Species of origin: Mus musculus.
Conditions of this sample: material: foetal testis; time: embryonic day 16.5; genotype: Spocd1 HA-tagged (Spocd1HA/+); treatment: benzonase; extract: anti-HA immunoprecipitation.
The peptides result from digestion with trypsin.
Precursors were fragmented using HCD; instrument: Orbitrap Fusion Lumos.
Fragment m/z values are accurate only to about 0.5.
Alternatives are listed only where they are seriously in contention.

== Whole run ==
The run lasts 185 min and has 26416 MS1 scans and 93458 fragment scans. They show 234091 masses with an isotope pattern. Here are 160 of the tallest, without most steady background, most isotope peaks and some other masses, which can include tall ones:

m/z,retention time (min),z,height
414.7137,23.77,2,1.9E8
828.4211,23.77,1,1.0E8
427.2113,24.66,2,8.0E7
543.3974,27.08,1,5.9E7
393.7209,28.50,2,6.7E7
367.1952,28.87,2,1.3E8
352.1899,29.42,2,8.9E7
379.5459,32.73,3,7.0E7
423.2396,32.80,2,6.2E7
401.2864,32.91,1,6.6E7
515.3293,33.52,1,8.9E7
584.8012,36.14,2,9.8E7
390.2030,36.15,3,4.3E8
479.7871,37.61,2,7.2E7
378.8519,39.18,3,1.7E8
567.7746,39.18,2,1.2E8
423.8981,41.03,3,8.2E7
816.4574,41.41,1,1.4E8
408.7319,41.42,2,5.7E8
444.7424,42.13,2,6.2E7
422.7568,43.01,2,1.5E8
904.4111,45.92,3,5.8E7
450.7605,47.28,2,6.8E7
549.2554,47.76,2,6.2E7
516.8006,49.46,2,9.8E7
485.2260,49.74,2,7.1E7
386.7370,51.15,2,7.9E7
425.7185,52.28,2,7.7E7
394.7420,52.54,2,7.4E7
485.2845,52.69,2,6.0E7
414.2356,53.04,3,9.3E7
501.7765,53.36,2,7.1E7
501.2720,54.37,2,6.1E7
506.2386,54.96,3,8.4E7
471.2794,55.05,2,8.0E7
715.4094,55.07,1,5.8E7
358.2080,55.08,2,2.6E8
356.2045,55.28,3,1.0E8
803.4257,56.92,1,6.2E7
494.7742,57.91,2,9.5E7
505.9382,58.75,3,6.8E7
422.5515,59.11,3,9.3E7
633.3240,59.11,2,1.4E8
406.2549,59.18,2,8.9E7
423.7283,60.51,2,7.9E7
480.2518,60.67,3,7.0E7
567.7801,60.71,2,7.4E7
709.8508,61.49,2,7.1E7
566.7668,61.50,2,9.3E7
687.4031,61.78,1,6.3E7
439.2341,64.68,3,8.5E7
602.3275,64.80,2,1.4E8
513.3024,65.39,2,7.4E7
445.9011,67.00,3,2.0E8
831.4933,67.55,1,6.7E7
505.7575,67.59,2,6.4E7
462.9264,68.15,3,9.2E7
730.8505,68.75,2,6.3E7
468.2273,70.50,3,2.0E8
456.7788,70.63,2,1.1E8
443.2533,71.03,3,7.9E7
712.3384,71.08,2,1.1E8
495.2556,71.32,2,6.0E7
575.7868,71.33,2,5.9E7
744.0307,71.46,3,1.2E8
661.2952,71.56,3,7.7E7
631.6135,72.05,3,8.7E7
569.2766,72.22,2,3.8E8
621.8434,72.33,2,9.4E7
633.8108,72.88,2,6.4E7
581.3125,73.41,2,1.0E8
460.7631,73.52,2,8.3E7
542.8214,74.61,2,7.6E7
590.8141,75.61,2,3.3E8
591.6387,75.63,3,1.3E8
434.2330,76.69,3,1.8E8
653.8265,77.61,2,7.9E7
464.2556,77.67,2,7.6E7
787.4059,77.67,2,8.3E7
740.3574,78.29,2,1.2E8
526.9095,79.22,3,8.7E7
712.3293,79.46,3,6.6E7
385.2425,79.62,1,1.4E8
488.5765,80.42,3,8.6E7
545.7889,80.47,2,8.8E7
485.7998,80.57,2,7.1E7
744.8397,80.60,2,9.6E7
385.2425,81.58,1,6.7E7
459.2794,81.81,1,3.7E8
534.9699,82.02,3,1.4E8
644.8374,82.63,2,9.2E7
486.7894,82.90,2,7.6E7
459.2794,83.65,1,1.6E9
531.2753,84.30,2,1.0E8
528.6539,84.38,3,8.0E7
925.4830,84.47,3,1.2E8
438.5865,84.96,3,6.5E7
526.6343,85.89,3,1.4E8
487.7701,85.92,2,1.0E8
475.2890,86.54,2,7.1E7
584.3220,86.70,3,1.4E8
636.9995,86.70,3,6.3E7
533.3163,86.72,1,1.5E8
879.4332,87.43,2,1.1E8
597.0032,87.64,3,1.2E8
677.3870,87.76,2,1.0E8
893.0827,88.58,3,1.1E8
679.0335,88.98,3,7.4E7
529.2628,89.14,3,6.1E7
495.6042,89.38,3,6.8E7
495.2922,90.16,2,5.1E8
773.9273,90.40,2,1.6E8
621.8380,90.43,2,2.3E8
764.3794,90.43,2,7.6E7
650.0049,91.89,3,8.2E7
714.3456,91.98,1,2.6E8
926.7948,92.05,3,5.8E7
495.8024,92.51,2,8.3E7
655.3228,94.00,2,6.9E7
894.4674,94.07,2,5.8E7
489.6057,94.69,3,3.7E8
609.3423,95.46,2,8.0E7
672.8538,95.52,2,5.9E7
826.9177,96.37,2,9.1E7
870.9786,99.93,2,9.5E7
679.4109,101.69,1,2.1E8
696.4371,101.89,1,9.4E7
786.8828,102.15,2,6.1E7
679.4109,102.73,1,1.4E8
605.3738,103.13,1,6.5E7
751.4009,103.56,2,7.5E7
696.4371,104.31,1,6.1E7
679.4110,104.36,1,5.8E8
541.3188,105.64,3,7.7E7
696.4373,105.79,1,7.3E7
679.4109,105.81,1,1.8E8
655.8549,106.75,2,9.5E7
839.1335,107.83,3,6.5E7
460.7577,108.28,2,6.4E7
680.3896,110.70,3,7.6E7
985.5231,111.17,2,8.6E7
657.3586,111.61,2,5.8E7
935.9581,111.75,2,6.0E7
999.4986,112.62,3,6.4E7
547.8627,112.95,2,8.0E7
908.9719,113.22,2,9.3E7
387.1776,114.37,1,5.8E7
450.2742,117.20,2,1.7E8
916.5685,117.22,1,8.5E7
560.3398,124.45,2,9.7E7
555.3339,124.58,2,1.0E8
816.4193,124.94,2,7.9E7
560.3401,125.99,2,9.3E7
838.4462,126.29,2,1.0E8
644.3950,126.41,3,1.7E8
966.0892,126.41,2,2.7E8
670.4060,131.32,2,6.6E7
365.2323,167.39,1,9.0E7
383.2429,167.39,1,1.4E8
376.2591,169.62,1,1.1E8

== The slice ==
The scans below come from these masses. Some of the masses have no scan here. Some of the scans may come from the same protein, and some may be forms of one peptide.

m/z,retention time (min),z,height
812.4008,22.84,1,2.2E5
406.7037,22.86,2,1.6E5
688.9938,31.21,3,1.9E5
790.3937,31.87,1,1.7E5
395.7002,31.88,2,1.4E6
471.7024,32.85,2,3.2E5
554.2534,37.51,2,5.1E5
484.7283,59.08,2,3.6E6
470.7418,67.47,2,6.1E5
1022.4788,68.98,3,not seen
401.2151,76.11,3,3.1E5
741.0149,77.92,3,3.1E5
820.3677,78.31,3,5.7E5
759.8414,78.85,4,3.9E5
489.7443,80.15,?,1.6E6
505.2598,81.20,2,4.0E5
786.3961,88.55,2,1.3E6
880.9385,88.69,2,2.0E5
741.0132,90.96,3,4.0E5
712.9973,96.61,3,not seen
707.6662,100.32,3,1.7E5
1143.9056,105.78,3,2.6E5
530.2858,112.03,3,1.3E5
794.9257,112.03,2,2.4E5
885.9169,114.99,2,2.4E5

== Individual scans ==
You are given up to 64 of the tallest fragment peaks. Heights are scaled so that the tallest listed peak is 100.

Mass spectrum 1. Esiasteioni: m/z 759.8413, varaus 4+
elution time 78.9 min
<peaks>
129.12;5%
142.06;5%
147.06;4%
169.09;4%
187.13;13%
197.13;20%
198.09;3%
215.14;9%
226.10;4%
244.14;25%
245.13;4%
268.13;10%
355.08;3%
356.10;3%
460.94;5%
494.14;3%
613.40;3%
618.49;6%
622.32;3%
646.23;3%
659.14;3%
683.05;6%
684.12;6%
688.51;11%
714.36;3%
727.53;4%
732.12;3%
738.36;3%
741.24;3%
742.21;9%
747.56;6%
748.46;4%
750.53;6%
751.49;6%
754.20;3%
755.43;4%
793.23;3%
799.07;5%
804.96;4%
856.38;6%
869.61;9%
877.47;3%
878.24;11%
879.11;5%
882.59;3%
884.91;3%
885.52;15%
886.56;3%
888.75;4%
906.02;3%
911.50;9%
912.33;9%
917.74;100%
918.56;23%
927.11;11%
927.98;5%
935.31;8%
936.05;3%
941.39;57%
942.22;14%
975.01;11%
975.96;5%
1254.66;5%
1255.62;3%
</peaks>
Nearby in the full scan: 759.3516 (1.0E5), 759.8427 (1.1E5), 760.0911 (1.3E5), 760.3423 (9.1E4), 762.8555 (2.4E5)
Sequence: LTAPSGDHSMSVDEDEESIDREVYEPK at M+1, 0.99
Protein: DNA-dependent protein kinase catalytic subunit (Prkdc, P97313)
Assigned peaks: 147.06 y1, 244.14 y2, 460.94 y7++, 804.96 y13++, 869.61 y14++, 927.11 y15++, 885.52 y23+++, 917.74 y24+++, 941.39 y25+++, 975.01 y26+++, 215.14 b2, 714.36 b14++, 129.12 y1-H2O, 911.50 y24-H2O+++, 197.13 b2-H2O, 268.13 b3-H2O, 187.13 a2 or y3++

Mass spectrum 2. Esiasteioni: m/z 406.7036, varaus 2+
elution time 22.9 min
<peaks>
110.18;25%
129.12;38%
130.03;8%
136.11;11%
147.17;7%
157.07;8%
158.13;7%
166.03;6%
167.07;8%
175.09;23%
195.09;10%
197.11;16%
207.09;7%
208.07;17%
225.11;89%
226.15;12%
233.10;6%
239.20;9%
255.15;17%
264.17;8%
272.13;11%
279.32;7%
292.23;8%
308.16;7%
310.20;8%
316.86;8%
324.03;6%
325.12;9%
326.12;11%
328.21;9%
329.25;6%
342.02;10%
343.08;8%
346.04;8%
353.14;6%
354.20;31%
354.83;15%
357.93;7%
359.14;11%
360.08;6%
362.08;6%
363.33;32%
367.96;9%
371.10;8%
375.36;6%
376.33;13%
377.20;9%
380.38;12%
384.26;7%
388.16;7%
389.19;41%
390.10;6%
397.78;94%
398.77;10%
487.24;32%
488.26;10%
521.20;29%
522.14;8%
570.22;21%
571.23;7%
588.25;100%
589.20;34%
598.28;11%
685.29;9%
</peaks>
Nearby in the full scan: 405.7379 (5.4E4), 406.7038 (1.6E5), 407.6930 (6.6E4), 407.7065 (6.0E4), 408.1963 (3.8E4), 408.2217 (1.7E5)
Sequence: SHTQSPR, 0.99
Protein: DNA-dependent protein kinase catalytic subunit (Prkdc, P97313)
Assigned peaks: 175.09 y1, 272.13 y2, 359.14 y3, 487.24 y4, 588.25 y5, 363.33 y6++, 225.11 b2, 326.12 b3, 157.07 y1-H2O, 255.15 y2-NH3, 570.22 y5-H2O, 207.09 b2-H2O, 308.16 b3-H2O, 197.11 a2, 397.78 parent-H2O++, 110.18 imm H, 488.26 y4 isotope, 589.20 y5 isotope

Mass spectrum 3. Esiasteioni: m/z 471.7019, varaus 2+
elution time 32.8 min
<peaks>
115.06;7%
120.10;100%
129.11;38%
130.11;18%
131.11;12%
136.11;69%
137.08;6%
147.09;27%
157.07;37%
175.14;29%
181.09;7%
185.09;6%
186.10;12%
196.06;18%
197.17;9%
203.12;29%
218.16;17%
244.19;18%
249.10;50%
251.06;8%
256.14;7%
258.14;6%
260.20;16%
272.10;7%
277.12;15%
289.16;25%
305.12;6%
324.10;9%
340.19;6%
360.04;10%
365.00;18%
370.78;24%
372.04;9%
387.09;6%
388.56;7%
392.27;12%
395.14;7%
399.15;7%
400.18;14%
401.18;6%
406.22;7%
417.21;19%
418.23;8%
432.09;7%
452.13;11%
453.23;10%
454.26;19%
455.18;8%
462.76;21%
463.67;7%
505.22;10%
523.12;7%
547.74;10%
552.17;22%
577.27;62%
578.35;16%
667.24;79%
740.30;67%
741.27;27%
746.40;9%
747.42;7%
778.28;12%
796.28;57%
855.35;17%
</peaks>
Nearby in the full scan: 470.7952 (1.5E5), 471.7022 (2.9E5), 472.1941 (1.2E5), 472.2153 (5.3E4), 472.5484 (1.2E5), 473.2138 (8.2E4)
Sequence: SDYC(+57.02)QAAK, 0.99
Protein: DNA-dependent protein kinase catalytic subunit (Prkdc, P97313)
Assigned peaks: 147.09 y1, 218.16 y2, 289.16 y3, 417.21 y4, 577.27 y5, 740.30 y6, 370.78 y6++, 855.35 y7, 203.12 b2, 796.28 b7, 129.11 y1-H2O, 272.10 y3-NH3, 400.18 y4-NH3, 185.09 b2-H2O, 778.28 b7-H2O, 175.14 a2, 462.76 parent-H2O++, 136.11 imm Y, 578.35 y5 isotope, 741.27 y6 isotope

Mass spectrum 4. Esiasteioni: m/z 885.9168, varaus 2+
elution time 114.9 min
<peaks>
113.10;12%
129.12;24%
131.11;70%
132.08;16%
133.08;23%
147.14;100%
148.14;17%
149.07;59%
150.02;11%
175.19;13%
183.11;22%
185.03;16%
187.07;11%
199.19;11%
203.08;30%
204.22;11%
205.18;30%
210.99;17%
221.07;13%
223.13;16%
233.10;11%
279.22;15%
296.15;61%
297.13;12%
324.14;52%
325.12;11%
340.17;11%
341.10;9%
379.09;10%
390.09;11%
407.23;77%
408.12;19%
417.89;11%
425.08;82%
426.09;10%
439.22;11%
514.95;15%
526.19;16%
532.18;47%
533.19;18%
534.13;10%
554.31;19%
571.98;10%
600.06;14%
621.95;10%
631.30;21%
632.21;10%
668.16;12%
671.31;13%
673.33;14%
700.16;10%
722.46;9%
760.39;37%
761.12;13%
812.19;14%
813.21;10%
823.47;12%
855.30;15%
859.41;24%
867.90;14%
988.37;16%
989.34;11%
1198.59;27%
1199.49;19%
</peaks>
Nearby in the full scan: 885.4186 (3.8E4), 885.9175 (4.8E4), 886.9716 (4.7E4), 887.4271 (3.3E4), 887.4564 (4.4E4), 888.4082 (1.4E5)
Sequence: C(+57.02)YTFPIEVEVPMER at M+1, 0.99
Protein: DNA-dependent protein kinase catalytic subunit (Prkdc, P97313)
Assigned peaks: 175.19 y1, 532.18 y4, 631.30 y5, 760.39 y6, 859.41 y7, 988.37 y8, 1198.59 y10, 600.06 y10++, 673.33 y11++, 324.14 b2, 425.08 b3, 407.23 b3-H2O, 133.08 a1, 296.15 a2, 408.12 b3-H2O isotope, 426.09 b3 isotope, 533.19 y4 isotope, 632.21 y5 isotope, 989.34 y8 isotope, 1199.49 y10 isotope

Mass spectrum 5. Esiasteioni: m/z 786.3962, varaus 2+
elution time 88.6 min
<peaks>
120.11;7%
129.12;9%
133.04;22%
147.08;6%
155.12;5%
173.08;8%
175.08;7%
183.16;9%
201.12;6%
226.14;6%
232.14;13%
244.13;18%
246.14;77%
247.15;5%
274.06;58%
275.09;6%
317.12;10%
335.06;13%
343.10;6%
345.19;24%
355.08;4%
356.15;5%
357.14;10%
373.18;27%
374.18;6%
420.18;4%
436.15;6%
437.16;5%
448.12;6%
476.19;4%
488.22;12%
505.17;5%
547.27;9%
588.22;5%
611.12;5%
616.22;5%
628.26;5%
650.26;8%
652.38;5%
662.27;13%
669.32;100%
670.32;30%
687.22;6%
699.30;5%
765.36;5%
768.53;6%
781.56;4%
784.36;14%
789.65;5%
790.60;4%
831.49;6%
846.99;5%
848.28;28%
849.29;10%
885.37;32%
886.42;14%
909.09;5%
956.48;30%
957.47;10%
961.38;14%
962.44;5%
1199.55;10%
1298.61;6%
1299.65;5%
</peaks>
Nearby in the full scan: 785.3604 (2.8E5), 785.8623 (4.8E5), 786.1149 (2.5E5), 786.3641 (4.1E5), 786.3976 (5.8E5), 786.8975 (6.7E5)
Sequence: C(+57.02)LVDQATDPNILGR, 0.99
Protein: DNA-dependent protein kinase catalytic subunit (Prkdc, P97313)
Assigned peaks: 175.08 y1, 232.14 y2, 669.32 y6, 784.36 y7, 885.37 y8, 956.48 y9, 1199.55 y11, 1298.61 y12, 274.06 b2, 373.18 b3, 488.22 b4, 616.22 b5, 687.22 b6, 652.38 y6-NH3, 355.08 b3-H2O, 356.15 b3-NH3, 133.04 a1, 246.14 a2, 588.22 a5, 345.19 y3 or a3, 374.18 b3 isotope, 670.32 y6 isotope, 886.42 y8 isotope, 957.47 y9 isotope, 1299.65 y12 isotope

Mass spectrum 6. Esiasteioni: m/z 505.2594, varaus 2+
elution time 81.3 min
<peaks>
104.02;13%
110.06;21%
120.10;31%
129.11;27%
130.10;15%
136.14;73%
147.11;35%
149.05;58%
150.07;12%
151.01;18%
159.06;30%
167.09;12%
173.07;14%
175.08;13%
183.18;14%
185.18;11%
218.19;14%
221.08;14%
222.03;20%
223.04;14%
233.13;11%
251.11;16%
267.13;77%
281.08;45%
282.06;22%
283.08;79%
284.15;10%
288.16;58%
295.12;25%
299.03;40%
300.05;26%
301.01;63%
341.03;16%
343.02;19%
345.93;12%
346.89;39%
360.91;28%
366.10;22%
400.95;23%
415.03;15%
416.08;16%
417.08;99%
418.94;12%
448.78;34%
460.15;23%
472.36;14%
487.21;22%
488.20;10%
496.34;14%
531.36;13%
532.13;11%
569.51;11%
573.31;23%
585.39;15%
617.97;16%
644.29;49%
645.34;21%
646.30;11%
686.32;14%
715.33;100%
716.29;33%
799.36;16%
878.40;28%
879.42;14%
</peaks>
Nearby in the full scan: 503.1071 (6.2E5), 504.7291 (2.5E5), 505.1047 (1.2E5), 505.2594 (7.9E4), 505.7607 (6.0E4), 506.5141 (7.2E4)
Sequence: MYAALGDLR, 0.99
Protein: DNA-dependent protein kinase catalytic subunit (Prkdc, P97313)
Assigned peaks: 175.08 y1, 288.16 y2, 460.15 y4, 573.31 y5, 644.29 y6, 715.33 y7, 878.40 y8, 295.12 b2, 366.10 b3, 267.13 a2, 496.34 parent-H2O++, 136.14 imm Y, 645.34 y6 isotope, 716.29 y7 isotope, 879.42 y8 isotope

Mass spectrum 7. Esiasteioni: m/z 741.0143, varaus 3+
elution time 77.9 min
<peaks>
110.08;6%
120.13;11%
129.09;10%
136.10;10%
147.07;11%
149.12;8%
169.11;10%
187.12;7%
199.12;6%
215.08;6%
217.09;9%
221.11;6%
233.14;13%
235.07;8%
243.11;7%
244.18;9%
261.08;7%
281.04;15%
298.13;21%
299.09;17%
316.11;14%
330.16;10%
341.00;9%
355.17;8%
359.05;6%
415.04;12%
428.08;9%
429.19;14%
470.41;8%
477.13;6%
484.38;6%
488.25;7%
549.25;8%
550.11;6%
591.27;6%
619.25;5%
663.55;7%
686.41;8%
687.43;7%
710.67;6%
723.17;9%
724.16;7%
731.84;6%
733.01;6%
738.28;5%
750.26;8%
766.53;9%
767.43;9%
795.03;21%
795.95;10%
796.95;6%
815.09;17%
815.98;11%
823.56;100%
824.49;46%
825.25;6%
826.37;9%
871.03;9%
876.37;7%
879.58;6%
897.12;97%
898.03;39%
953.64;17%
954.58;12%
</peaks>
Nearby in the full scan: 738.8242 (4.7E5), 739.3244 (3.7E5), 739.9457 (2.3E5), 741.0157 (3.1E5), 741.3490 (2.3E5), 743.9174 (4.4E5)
Sequence: VSELFGGC(+57.02)C(+57.02)RPGGGPAMGGNLK, 0.90
Protein: GTP-binding protein 2 (Gtpbp2, Q3UJK4)
Assigned peaks: 147.07 y1, 488.25 y5, 619.25 y6, 686.41 y14++, 795.03 y16++, 823.56 y17++, 897.12 y18++, 953.64 y19++, 187.12 b2, 316.11 b3, 429.19 b4, 129.09 y1-H2O, 243.11 y2-NH3, 826.37 y9-H2O, 169.11 b2-H2O, 298.13 b3-H2O, 766.53 y15++ or b15++, 120.13 imm F

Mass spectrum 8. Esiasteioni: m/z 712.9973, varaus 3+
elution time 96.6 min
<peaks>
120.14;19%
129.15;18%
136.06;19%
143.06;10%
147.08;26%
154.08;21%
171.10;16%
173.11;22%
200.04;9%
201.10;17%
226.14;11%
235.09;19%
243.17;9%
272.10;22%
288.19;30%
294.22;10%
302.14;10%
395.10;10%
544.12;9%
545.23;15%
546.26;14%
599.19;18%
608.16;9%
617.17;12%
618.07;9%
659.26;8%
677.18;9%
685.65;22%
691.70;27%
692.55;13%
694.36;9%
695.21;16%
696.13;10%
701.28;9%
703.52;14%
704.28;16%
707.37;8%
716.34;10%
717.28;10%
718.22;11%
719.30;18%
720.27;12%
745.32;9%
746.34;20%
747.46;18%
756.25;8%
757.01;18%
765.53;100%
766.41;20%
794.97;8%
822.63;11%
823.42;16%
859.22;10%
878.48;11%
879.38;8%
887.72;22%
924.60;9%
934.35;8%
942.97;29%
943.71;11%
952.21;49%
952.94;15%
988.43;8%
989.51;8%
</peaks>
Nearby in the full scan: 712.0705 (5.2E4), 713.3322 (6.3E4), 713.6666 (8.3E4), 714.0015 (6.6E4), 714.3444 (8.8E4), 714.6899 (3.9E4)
Sequence: SM(+15.99)EEDPQTSKEIFGFTFK, 0.99
Protein: DNA-dependent protein kinase catalytic subunit (Prkdc, P97313)
Assigned peaks: 147.08 y1, 294.22 y2, 395.10 y3, 599.19 y5, 746.34 y6, 988.43 y8, 765.53 y13++, 887.72 y15++, 952.21 y16++, 235.09 b2, 608.16 b5, 934.35 b8, 120.14 imm F

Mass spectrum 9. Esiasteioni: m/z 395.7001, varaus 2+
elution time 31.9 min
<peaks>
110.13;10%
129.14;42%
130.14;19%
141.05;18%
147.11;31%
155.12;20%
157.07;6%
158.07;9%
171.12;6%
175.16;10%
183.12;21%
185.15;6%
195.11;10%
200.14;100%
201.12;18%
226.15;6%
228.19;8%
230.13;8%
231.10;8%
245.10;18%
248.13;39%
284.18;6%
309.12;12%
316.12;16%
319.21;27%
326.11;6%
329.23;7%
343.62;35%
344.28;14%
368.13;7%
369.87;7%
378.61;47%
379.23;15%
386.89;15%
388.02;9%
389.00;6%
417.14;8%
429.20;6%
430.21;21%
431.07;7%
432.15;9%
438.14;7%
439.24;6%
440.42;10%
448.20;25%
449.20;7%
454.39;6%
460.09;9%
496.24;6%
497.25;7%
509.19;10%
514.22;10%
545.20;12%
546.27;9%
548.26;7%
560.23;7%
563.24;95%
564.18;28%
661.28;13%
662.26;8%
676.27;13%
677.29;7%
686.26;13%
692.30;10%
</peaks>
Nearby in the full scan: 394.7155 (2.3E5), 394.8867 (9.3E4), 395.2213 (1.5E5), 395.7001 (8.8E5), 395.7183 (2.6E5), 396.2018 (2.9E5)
Sequence: NIDEATK, 0.99
Protein: Glycylpeptide N-tetradecanoyltransferase 2 (Nmt2, O70311)
Assigned peaks: 147.11 y1, 248.13 y2, 319.21 y3, 448.20 y4, 563.24 y5, 676.27 y6, 228.19 b2, 129.14 y1-H2O, 230.13 y2-H2O, 430.21 y4-H2O, 545.20 y5-H2O, 326.11 b3-NH3, 200.14 a2, 386.89 parent-H2O++, 431.07 y4-H2O isotope, 449.20 y4 isotope, 564.18 y5 isotope, 677.29 y6 isotope

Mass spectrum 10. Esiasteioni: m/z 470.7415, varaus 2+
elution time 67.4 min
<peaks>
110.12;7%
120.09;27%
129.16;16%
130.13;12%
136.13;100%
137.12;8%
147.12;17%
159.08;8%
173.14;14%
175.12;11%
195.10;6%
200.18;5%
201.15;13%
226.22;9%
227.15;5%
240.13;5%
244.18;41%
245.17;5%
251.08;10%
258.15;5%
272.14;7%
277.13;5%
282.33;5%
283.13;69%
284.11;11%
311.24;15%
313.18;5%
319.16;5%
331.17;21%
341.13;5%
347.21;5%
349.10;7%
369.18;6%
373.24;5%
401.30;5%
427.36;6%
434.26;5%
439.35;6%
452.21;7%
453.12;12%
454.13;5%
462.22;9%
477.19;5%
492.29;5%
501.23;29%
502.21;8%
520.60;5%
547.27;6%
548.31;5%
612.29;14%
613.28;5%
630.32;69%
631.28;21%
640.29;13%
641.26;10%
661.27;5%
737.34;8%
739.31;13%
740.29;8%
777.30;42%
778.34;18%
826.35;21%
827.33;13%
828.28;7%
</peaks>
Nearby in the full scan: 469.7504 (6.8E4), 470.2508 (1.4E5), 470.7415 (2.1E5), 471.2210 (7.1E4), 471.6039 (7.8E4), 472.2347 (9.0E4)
Sequence: YFEGISPK, 0.99
Protein: DNA-dependent protein kinase catalytic subunit (Prkdc, P97313)
Assigned peaks: 147.12 y1, 244.18 y2, 331.17 y3, 501.23 y5, 251.08 y5++, 630.32 y6, 777.30 y7, 311.24 b2, 129.16 y1-H2O, 226.22 y2-H2O, 313.18 y3-H2O, 612.29 y6-H2O, 283.13 a2, 120.09 imm F, 502.21 y5 isotope, 631.28 y6 isotope, 778.34 y7 isotope

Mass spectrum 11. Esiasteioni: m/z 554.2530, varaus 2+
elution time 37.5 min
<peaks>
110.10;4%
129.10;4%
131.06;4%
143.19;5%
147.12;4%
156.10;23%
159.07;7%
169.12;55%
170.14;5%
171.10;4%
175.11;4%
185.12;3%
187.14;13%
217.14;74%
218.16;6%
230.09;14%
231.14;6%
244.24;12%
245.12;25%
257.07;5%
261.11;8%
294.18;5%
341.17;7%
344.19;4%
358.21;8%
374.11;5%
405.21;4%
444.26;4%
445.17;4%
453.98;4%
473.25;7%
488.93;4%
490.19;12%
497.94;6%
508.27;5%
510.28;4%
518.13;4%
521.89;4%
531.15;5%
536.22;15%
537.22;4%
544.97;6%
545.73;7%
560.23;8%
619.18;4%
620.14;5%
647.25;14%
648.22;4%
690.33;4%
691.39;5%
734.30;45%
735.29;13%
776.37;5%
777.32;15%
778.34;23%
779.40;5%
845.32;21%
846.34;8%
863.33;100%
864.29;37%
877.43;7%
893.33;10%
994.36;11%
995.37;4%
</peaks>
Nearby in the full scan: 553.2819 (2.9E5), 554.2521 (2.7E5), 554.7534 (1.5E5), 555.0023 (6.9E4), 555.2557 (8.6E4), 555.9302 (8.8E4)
Sequence: LMESSSDNPK, 0.99
Protein: DNA-dependent protein kinase catalytic subunit (Prkdc, P97313)
Assigned peaks: 147.12 y1, 244.24 y2, 358.21 y3, 473.25 y4, 560.23 y5, 647.25 y6, 734.30 y7, 863.33 y8, 994.36 y9, 245.12 b2, 374.11 b3, 129.10 y1-H2O, 341.17 y3-NH3, 845.32 y8-H2O, 217.14 a2, 648.22 y6 isotope, 735.29 y7 isotope, 995.37 y9 isotope

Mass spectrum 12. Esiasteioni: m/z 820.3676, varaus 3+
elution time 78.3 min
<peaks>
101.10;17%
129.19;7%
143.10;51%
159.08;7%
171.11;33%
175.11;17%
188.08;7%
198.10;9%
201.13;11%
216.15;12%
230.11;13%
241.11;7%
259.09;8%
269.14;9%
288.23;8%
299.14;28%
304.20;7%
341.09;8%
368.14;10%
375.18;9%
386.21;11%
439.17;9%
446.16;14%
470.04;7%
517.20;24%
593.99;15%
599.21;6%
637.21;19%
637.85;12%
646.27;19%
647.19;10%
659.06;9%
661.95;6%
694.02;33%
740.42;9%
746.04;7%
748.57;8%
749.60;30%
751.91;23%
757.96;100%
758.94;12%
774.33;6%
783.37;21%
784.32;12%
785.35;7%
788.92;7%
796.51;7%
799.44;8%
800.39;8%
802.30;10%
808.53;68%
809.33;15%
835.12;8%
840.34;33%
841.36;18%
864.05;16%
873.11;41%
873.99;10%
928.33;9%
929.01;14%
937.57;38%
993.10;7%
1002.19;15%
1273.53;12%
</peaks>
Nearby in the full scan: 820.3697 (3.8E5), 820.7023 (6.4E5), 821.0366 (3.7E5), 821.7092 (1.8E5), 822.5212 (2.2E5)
Sequence: AVQSAEEETQLSC(+57.02)WGHEAAAER, 0.99
Protein: DNA-dependent protein kinase catalytic subunit (Prkdc, P97313)
Assigned peaks: 175.11 y1, 304.20 y2, 375.18 y3, 188.08 y3++, 446.16 y4, 517.20 y5, 259.09 y5++, 646.27 y6, 783.37 y7, 840.34 y8, 694.02 y12++, 757.96 y13++, 808.53 y14++, 873.11 y15++, 937.57 y16++, 1002.19 y17++, 171.11 b2, 299.14 b3, 386.21 b4, 799.44 y14-H2O++, 864.05 y15-H2O++, 993.10 y17-H2O++, 368.14 b4-H2O, 439.17 b5-H2O, 143.10 a2, 593.99 b11++ or y10++, 637.21 y11++ or b12++, 928.33 b9-NH3 or y16-H2O++, 1273.53 y11 or b12, 159.08 imm W, 647.19 y6 isotope, 784.32 y7 isotope, 841.36 y8 isotope

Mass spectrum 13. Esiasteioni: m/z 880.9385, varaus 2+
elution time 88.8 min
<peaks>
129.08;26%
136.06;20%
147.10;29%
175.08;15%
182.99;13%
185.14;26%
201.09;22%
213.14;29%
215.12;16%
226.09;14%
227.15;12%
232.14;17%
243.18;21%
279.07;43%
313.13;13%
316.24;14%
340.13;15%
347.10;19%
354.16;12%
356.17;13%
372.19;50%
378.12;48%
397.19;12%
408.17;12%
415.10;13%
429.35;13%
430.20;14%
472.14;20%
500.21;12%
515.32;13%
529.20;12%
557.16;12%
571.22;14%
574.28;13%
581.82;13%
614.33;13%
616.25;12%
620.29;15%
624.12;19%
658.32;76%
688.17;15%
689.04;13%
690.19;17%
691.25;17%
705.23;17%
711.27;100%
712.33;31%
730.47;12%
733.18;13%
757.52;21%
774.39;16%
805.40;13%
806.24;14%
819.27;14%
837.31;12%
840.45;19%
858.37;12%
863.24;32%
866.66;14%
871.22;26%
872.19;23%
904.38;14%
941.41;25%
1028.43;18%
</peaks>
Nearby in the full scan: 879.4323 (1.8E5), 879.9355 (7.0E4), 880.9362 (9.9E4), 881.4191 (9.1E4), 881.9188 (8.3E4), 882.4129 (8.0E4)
Sequence: YDVLELSTEPGGGAPQK, 0.99
Protein: Pleckstrin homology domain-containing family H member 3 (Plekhh3, Q8VCE9)
Assigned peaks: 147.10 y1, 372.19 y3, 500.21 y5, 557.16 y6, 614.33 y7, 711.27 y8, 356.17 y8++, 840.45 y9, 941.41 y10, 1028.43 y11, 571.22 y12++, 279.07 b2, 378.12 b3, 620.29 b5, 129.08 y1-H2O, 354.16 y3-H2O, 712.33 y8 isotope

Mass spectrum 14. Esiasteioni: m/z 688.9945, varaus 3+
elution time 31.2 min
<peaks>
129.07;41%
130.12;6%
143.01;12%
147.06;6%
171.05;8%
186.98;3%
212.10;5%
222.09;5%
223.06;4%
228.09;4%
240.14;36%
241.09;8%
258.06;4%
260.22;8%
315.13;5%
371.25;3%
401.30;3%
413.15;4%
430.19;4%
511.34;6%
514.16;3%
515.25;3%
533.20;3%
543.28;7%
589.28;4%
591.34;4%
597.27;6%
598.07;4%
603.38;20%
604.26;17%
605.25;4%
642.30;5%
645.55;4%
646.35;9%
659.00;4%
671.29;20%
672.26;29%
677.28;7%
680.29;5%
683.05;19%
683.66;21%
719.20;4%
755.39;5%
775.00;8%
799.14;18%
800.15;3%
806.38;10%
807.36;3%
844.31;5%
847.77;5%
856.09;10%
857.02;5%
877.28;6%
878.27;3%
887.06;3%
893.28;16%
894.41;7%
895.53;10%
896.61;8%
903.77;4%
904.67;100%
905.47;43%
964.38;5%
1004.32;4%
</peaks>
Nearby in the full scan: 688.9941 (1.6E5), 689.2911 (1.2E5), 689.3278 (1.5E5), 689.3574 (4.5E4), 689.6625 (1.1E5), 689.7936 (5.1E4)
Sequence: EKPNSGGTKSDSASDSQEIK, 0.99
Protein: Glycylpeptide N-tetradecanoyltransferase 2 (Nmt2, O70311)
Assigned peaks: 147.06 y1, 260.22 y2, 719.20 y6, 806.38 y7, 877.28 y8, 964.38 y9, 755.39 y15++, 799.14 y16++, 856.09 y17++, 904.67 y18++, 603.38 y18+++, 646.35 y19+++, 258.06 b2, 775.00 b16++, 129.07 y1-H2O, 371.25 y3-H2O, 895.53 y18-H2O++, 240.14 b2-H2O, 683.05 parent-H2O+++, 807.36 y7 isotope, 878.27 y8 isotope

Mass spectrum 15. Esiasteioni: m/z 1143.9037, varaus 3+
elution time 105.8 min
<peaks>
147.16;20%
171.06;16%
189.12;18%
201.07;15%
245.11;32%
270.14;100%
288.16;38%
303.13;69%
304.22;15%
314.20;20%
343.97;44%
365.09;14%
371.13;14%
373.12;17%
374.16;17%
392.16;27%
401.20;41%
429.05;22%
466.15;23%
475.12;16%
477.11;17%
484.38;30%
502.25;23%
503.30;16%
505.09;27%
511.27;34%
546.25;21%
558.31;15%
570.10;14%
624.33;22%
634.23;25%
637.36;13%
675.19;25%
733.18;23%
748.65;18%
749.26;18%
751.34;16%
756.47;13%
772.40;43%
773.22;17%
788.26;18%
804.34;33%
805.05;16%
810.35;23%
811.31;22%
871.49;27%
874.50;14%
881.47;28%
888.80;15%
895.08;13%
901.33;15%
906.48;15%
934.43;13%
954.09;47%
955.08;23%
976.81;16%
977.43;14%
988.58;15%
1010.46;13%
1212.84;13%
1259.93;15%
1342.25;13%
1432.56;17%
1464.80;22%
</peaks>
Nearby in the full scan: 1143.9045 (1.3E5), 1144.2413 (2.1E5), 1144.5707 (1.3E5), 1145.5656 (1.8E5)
Sequence: STVLTPM(+15.99)FIETQASPSILHTQTQEGPLSDQR at M+1, 0.80; alternatively STVLTP(+15.99)MFIETQASPSILHTQTQEGPLSDQR at M+1, 0.05
Positional isomers that this scan does not fully resolve.
Protein: DNA-dependent protein kinase catalytic subunit (Prkdc, P97313)
Assigned peaks for the leading candidate: 303.13 y2, 505.09 y4, 772.40 y7, 901.33 y8, 954.09 y17++, 1342.25 y24++, 1010.46 y27+++, 189.12 b2, 288.16 b3, 401.20 b4, 502.25 b5, 810.35 b15++, 171.06 b2-H2O, 270.14 b3-H2O, 988.58 y18-H2O++ or b9-H2O, 773.22 y7 isotope

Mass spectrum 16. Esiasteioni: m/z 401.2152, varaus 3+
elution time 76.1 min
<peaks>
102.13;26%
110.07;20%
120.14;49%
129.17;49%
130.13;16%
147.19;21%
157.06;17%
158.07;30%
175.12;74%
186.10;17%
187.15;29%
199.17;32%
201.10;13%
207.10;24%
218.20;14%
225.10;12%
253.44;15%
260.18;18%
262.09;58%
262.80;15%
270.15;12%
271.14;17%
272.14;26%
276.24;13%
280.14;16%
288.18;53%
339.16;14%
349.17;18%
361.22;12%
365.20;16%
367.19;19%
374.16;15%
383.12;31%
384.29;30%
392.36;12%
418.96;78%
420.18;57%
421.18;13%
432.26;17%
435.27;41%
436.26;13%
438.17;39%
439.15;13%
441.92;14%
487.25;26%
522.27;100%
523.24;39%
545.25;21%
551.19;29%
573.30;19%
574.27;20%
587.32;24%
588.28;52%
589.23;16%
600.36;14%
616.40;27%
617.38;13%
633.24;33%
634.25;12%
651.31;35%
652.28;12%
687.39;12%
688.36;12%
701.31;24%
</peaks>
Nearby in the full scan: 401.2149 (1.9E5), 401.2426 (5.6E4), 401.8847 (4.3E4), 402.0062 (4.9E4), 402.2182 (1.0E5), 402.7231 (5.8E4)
Sequence: AAHSALESFLR, 0.99
Protein: DNA-dependent protein kinase catalytic subunit (Prkdc, P97313)
Assigned peaks: 175.12 y1, 288.18 y2, 435.27 y3, 522.27 y4, 651.31 y5, 383.12 y6++, 280.14 b3, 367.19 b4, 438.17 b5, 551.19 b6, 276.24 b6++, 157.06 y1-H2O, 270.15 y2-H2O, 271.14 y2-NH3, 349.17 b4-H2O, 339.16 a4, 262.09 b3-H2O or y4++, 110.07 imm H, 120.14 imm F, 436.26 y3 isotope, 439.15 b5 isotope, 523.24 y4 isotope, 652.28 y5 isotope

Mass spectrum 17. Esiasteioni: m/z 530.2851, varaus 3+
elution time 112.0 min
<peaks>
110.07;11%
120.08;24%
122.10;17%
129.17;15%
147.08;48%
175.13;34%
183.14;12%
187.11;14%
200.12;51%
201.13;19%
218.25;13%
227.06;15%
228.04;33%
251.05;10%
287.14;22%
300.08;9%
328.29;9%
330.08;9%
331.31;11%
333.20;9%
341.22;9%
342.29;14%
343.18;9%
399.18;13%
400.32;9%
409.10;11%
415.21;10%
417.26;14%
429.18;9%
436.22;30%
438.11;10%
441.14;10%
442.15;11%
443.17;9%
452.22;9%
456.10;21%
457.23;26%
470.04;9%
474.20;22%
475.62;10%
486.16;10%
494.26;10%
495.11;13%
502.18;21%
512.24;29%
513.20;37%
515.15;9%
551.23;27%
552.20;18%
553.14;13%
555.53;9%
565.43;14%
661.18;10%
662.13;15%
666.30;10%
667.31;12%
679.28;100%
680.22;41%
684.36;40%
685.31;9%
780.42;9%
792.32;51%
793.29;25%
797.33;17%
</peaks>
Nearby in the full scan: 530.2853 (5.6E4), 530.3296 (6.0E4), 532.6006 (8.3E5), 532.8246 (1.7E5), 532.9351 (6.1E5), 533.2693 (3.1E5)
Sequence: NIITQNLLQDFNR, 0.99
Protein: DNA-dependent protein kinase catalytic subunit (Prkdc, P97313)
Assigned peaks: 175.13 y1, 436.22 y3, 551.23 y4, 679.28 y5, 792.32 y6, 228.04 b2, 341.22 b3, 442.15 b4, 684.36 b6, 797.33 b7, 399.18 b7++, 666.30 b6-H2O, 200.12 a2, 120.08 imm F, 680.22 y5 isotope, 685.31 b6 isotope, 793.29 y6 isotope

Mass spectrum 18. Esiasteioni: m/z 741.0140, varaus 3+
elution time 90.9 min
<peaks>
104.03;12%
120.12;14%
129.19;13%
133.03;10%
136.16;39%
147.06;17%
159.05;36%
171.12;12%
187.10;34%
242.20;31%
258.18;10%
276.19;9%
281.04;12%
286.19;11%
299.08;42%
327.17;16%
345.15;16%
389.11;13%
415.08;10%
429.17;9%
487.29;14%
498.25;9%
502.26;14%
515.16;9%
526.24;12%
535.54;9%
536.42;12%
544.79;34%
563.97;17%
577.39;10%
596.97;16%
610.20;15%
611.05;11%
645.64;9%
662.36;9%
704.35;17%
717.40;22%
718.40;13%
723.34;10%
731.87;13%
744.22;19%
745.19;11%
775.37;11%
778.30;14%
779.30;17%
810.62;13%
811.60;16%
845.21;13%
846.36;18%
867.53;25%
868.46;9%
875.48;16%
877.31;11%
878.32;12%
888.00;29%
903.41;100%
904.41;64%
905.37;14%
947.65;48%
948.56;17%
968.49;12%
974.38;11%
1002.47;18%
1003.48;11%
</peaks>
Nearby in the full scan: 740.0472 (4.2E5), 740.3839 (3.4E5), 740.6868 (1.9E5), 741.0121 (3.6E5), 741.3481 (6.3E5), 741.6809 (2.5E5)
Sequence: LC(+57.02)HDAFTENMVGESQLLEK, 0.99
Protein: DNA-dependent protein kinase catalytic subunit (Prkdc, P97313)
Assigned peaks: 147.06 y1, 276.19 y2, 389.11 y3, 502.26 y4, 717.40 y6, 846.36 y7, 903.41 y8, 1002.47 y9, 526.24 b4, 299.08 b5++, 744.22 b6, 845.21 b7, 544.79 b9++, 610.20 b10++, 974.38 b8 or y17++, 104.03 imm M, 120.12 imm F, 718.40 y6 isotope, 745.19 b6 isotope, 904.41 y8 isotope, 1003.48 y9 isotope

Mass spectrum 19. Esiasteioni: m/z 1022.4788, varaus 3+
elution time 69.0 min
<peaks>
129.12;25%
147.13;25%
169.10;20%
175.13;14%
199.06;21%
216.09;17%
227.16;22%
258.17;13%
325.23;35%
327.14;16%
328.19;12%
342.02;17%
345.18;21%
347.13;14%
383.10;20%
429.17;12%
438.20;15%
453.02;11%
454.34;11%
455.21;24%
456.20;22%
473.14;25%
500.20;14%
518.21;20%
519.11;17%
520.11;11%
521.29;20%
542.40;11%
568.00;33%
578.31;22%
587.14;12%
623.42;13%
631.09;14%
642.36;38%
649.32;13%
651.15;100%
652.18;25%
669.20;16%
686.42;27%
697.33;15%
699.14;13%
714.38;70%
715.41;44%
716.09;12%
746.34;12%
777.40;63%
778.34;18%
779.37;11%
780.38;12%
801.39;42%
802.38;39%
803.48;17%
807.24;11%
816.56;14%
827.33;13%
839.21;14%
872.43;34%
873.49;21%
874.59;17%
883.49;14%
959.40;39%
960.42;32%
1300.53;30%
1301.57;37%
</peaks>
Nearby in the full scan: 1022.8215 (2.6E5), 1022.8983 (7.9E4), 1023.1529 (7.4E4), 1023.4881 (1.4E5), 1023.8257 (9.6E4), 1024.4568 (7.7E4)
Sequence: no confident match

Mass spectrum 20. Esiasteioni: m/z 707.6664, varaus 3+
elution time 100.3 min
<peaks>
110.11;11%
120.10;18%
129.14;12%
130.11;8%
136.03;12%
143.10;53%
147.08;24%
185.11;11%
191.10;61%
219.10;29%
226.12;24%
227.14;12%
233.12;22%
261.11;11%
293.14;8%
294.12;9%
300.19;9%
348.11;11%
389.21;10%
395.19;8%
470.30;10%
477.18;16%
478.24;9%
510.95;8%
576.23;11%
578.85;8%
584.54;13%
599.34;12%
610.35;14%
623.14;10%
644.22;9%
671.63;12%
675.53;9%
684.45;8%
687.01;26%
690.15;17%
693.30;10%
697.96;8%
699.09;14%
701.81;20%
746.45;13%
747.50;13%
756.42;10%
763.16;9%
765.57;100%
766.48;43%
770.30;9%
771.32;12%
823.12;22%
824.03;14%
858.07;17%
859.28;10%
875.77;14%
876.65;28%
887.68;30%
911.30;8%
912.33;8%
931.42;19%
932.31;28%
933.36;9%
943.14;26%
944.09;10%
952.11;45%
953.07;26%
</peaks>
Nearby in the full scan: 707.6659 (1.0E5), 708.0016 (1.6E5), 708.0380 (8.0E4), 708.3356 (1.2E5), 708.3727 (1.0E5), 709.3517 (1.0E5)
Compared with scan 8, this peptide measures about 15.99 Da lighter. Recurring here: scan 8's y1, y2, y3, y5, y6, y13++, y15++ and y16++. Shifted by that mass: scan 8's b2 to 219.10.
Sequence: SMEEDPQTSKEIFGFTFK, 0.99
Protein: DNA-dependent protein kinase catalytic subunit (Prkdc, P97313)
Assigned peaks: 147.08 y1, 294.12 y2, 395.19 y3, 599.34 y5, 746.45 y6, 765.57 y13++, 823.12 y14++, 887.68 y15++, 952.11 y16++, 219.10 b2, 348.11 b3, 477.18 b4, 129.14 y1-H2O, 191.10 a2, 701.81 parent-H2O+++, 120.10 imm F

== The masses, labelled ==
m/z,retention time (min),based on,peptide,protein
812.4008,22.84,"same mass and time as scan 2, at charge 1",SHTQSPR,Prkdc
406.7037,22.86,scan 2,SHTQSPR,Prkdc
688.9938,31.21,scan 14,EKPNSGGTKSDSASDSQEIK,Nmt2
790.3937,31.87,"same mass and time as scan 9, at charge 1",NIDEATK,Nmt2
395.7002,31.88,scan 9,NIDEATK,Nmt2
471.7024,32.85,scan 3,SDYC(+57.02)QAAK,Prkdc
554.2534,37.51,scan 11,LMESSSDNPK,Prkdc
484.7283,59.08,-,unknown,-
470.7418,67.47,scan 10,YFEGISPK,Prkdc
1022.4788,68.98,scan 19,unknown,-
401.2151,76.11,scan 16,AAHSALESFLR,Prkdc
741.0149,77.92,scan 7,VSELFGGC(+57.02)C(+57.02)RPGGGPAMGGNLK,Gtpbp2
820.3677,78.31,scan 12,AVQSAEEETQLSC(+57.02)WGHEAAAER,Prkdc
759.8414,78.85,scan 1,LTAPSGDHSMSVDEDEESIDREVYEPK at M+1,Prkdc
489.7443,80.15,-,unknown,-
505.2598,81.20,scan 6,MYAALGDLR,Prkdc
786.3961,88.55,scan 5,C(+57.02)LVDQATDPNILGR,Prkdc
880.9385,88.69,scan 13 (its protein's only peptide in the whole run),YDVLELSTEPGGGAPQK,Plekhh3 (rests on one peptide)
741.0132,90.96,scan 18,LC(+57.02)HDAFTENMVGESQLLEK,Prkdc
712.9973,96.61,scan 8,SM(+15.99)EEDPQTSKEIFGFTFK,Prkdc
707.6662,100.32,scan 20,SMEEDPQTSKEIFGFTFK,Prkdc
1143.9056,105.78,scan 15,STVLTPM(+15.99)FIETQASPSILHTQTQEGPLSDQR at M+1 (site uncertain),Prkdc
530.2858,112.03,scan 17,NIITQNLLQDFNR,Prkdc
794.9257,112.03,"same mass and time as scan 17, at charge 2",NIITQNLLQDFNR,Prkdc
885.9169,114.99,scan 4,C(+57.02)YTFPIEVEVPMER at M+1,Prkdc

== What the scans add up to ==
- Scans 1, 2, 3, 4, 5, 6, 8, 10, 11, 12, 15, 16, 17, 18 and 20: 14 peptides of DNA-dependent protein kinase catalytic subunit (Prkdc, P97313). These scans cover residues 237-254, 311-321, 681-688, 1579-1588, 1915-1933, 1984-1997, 2595-2625, 2831-2843, 2964-2971, 3198-3224, 3288-3294, 3388-3409, 3613-3621 and 4106-4119 of its 4128 residues.
- Scans 9 and 14: 2 peptides of Glycylpeptide N-tetradecanoyltransferase 2 (Nmt2, O70311). These scans cover residues 57-76 and 141-147 of its 529 residues.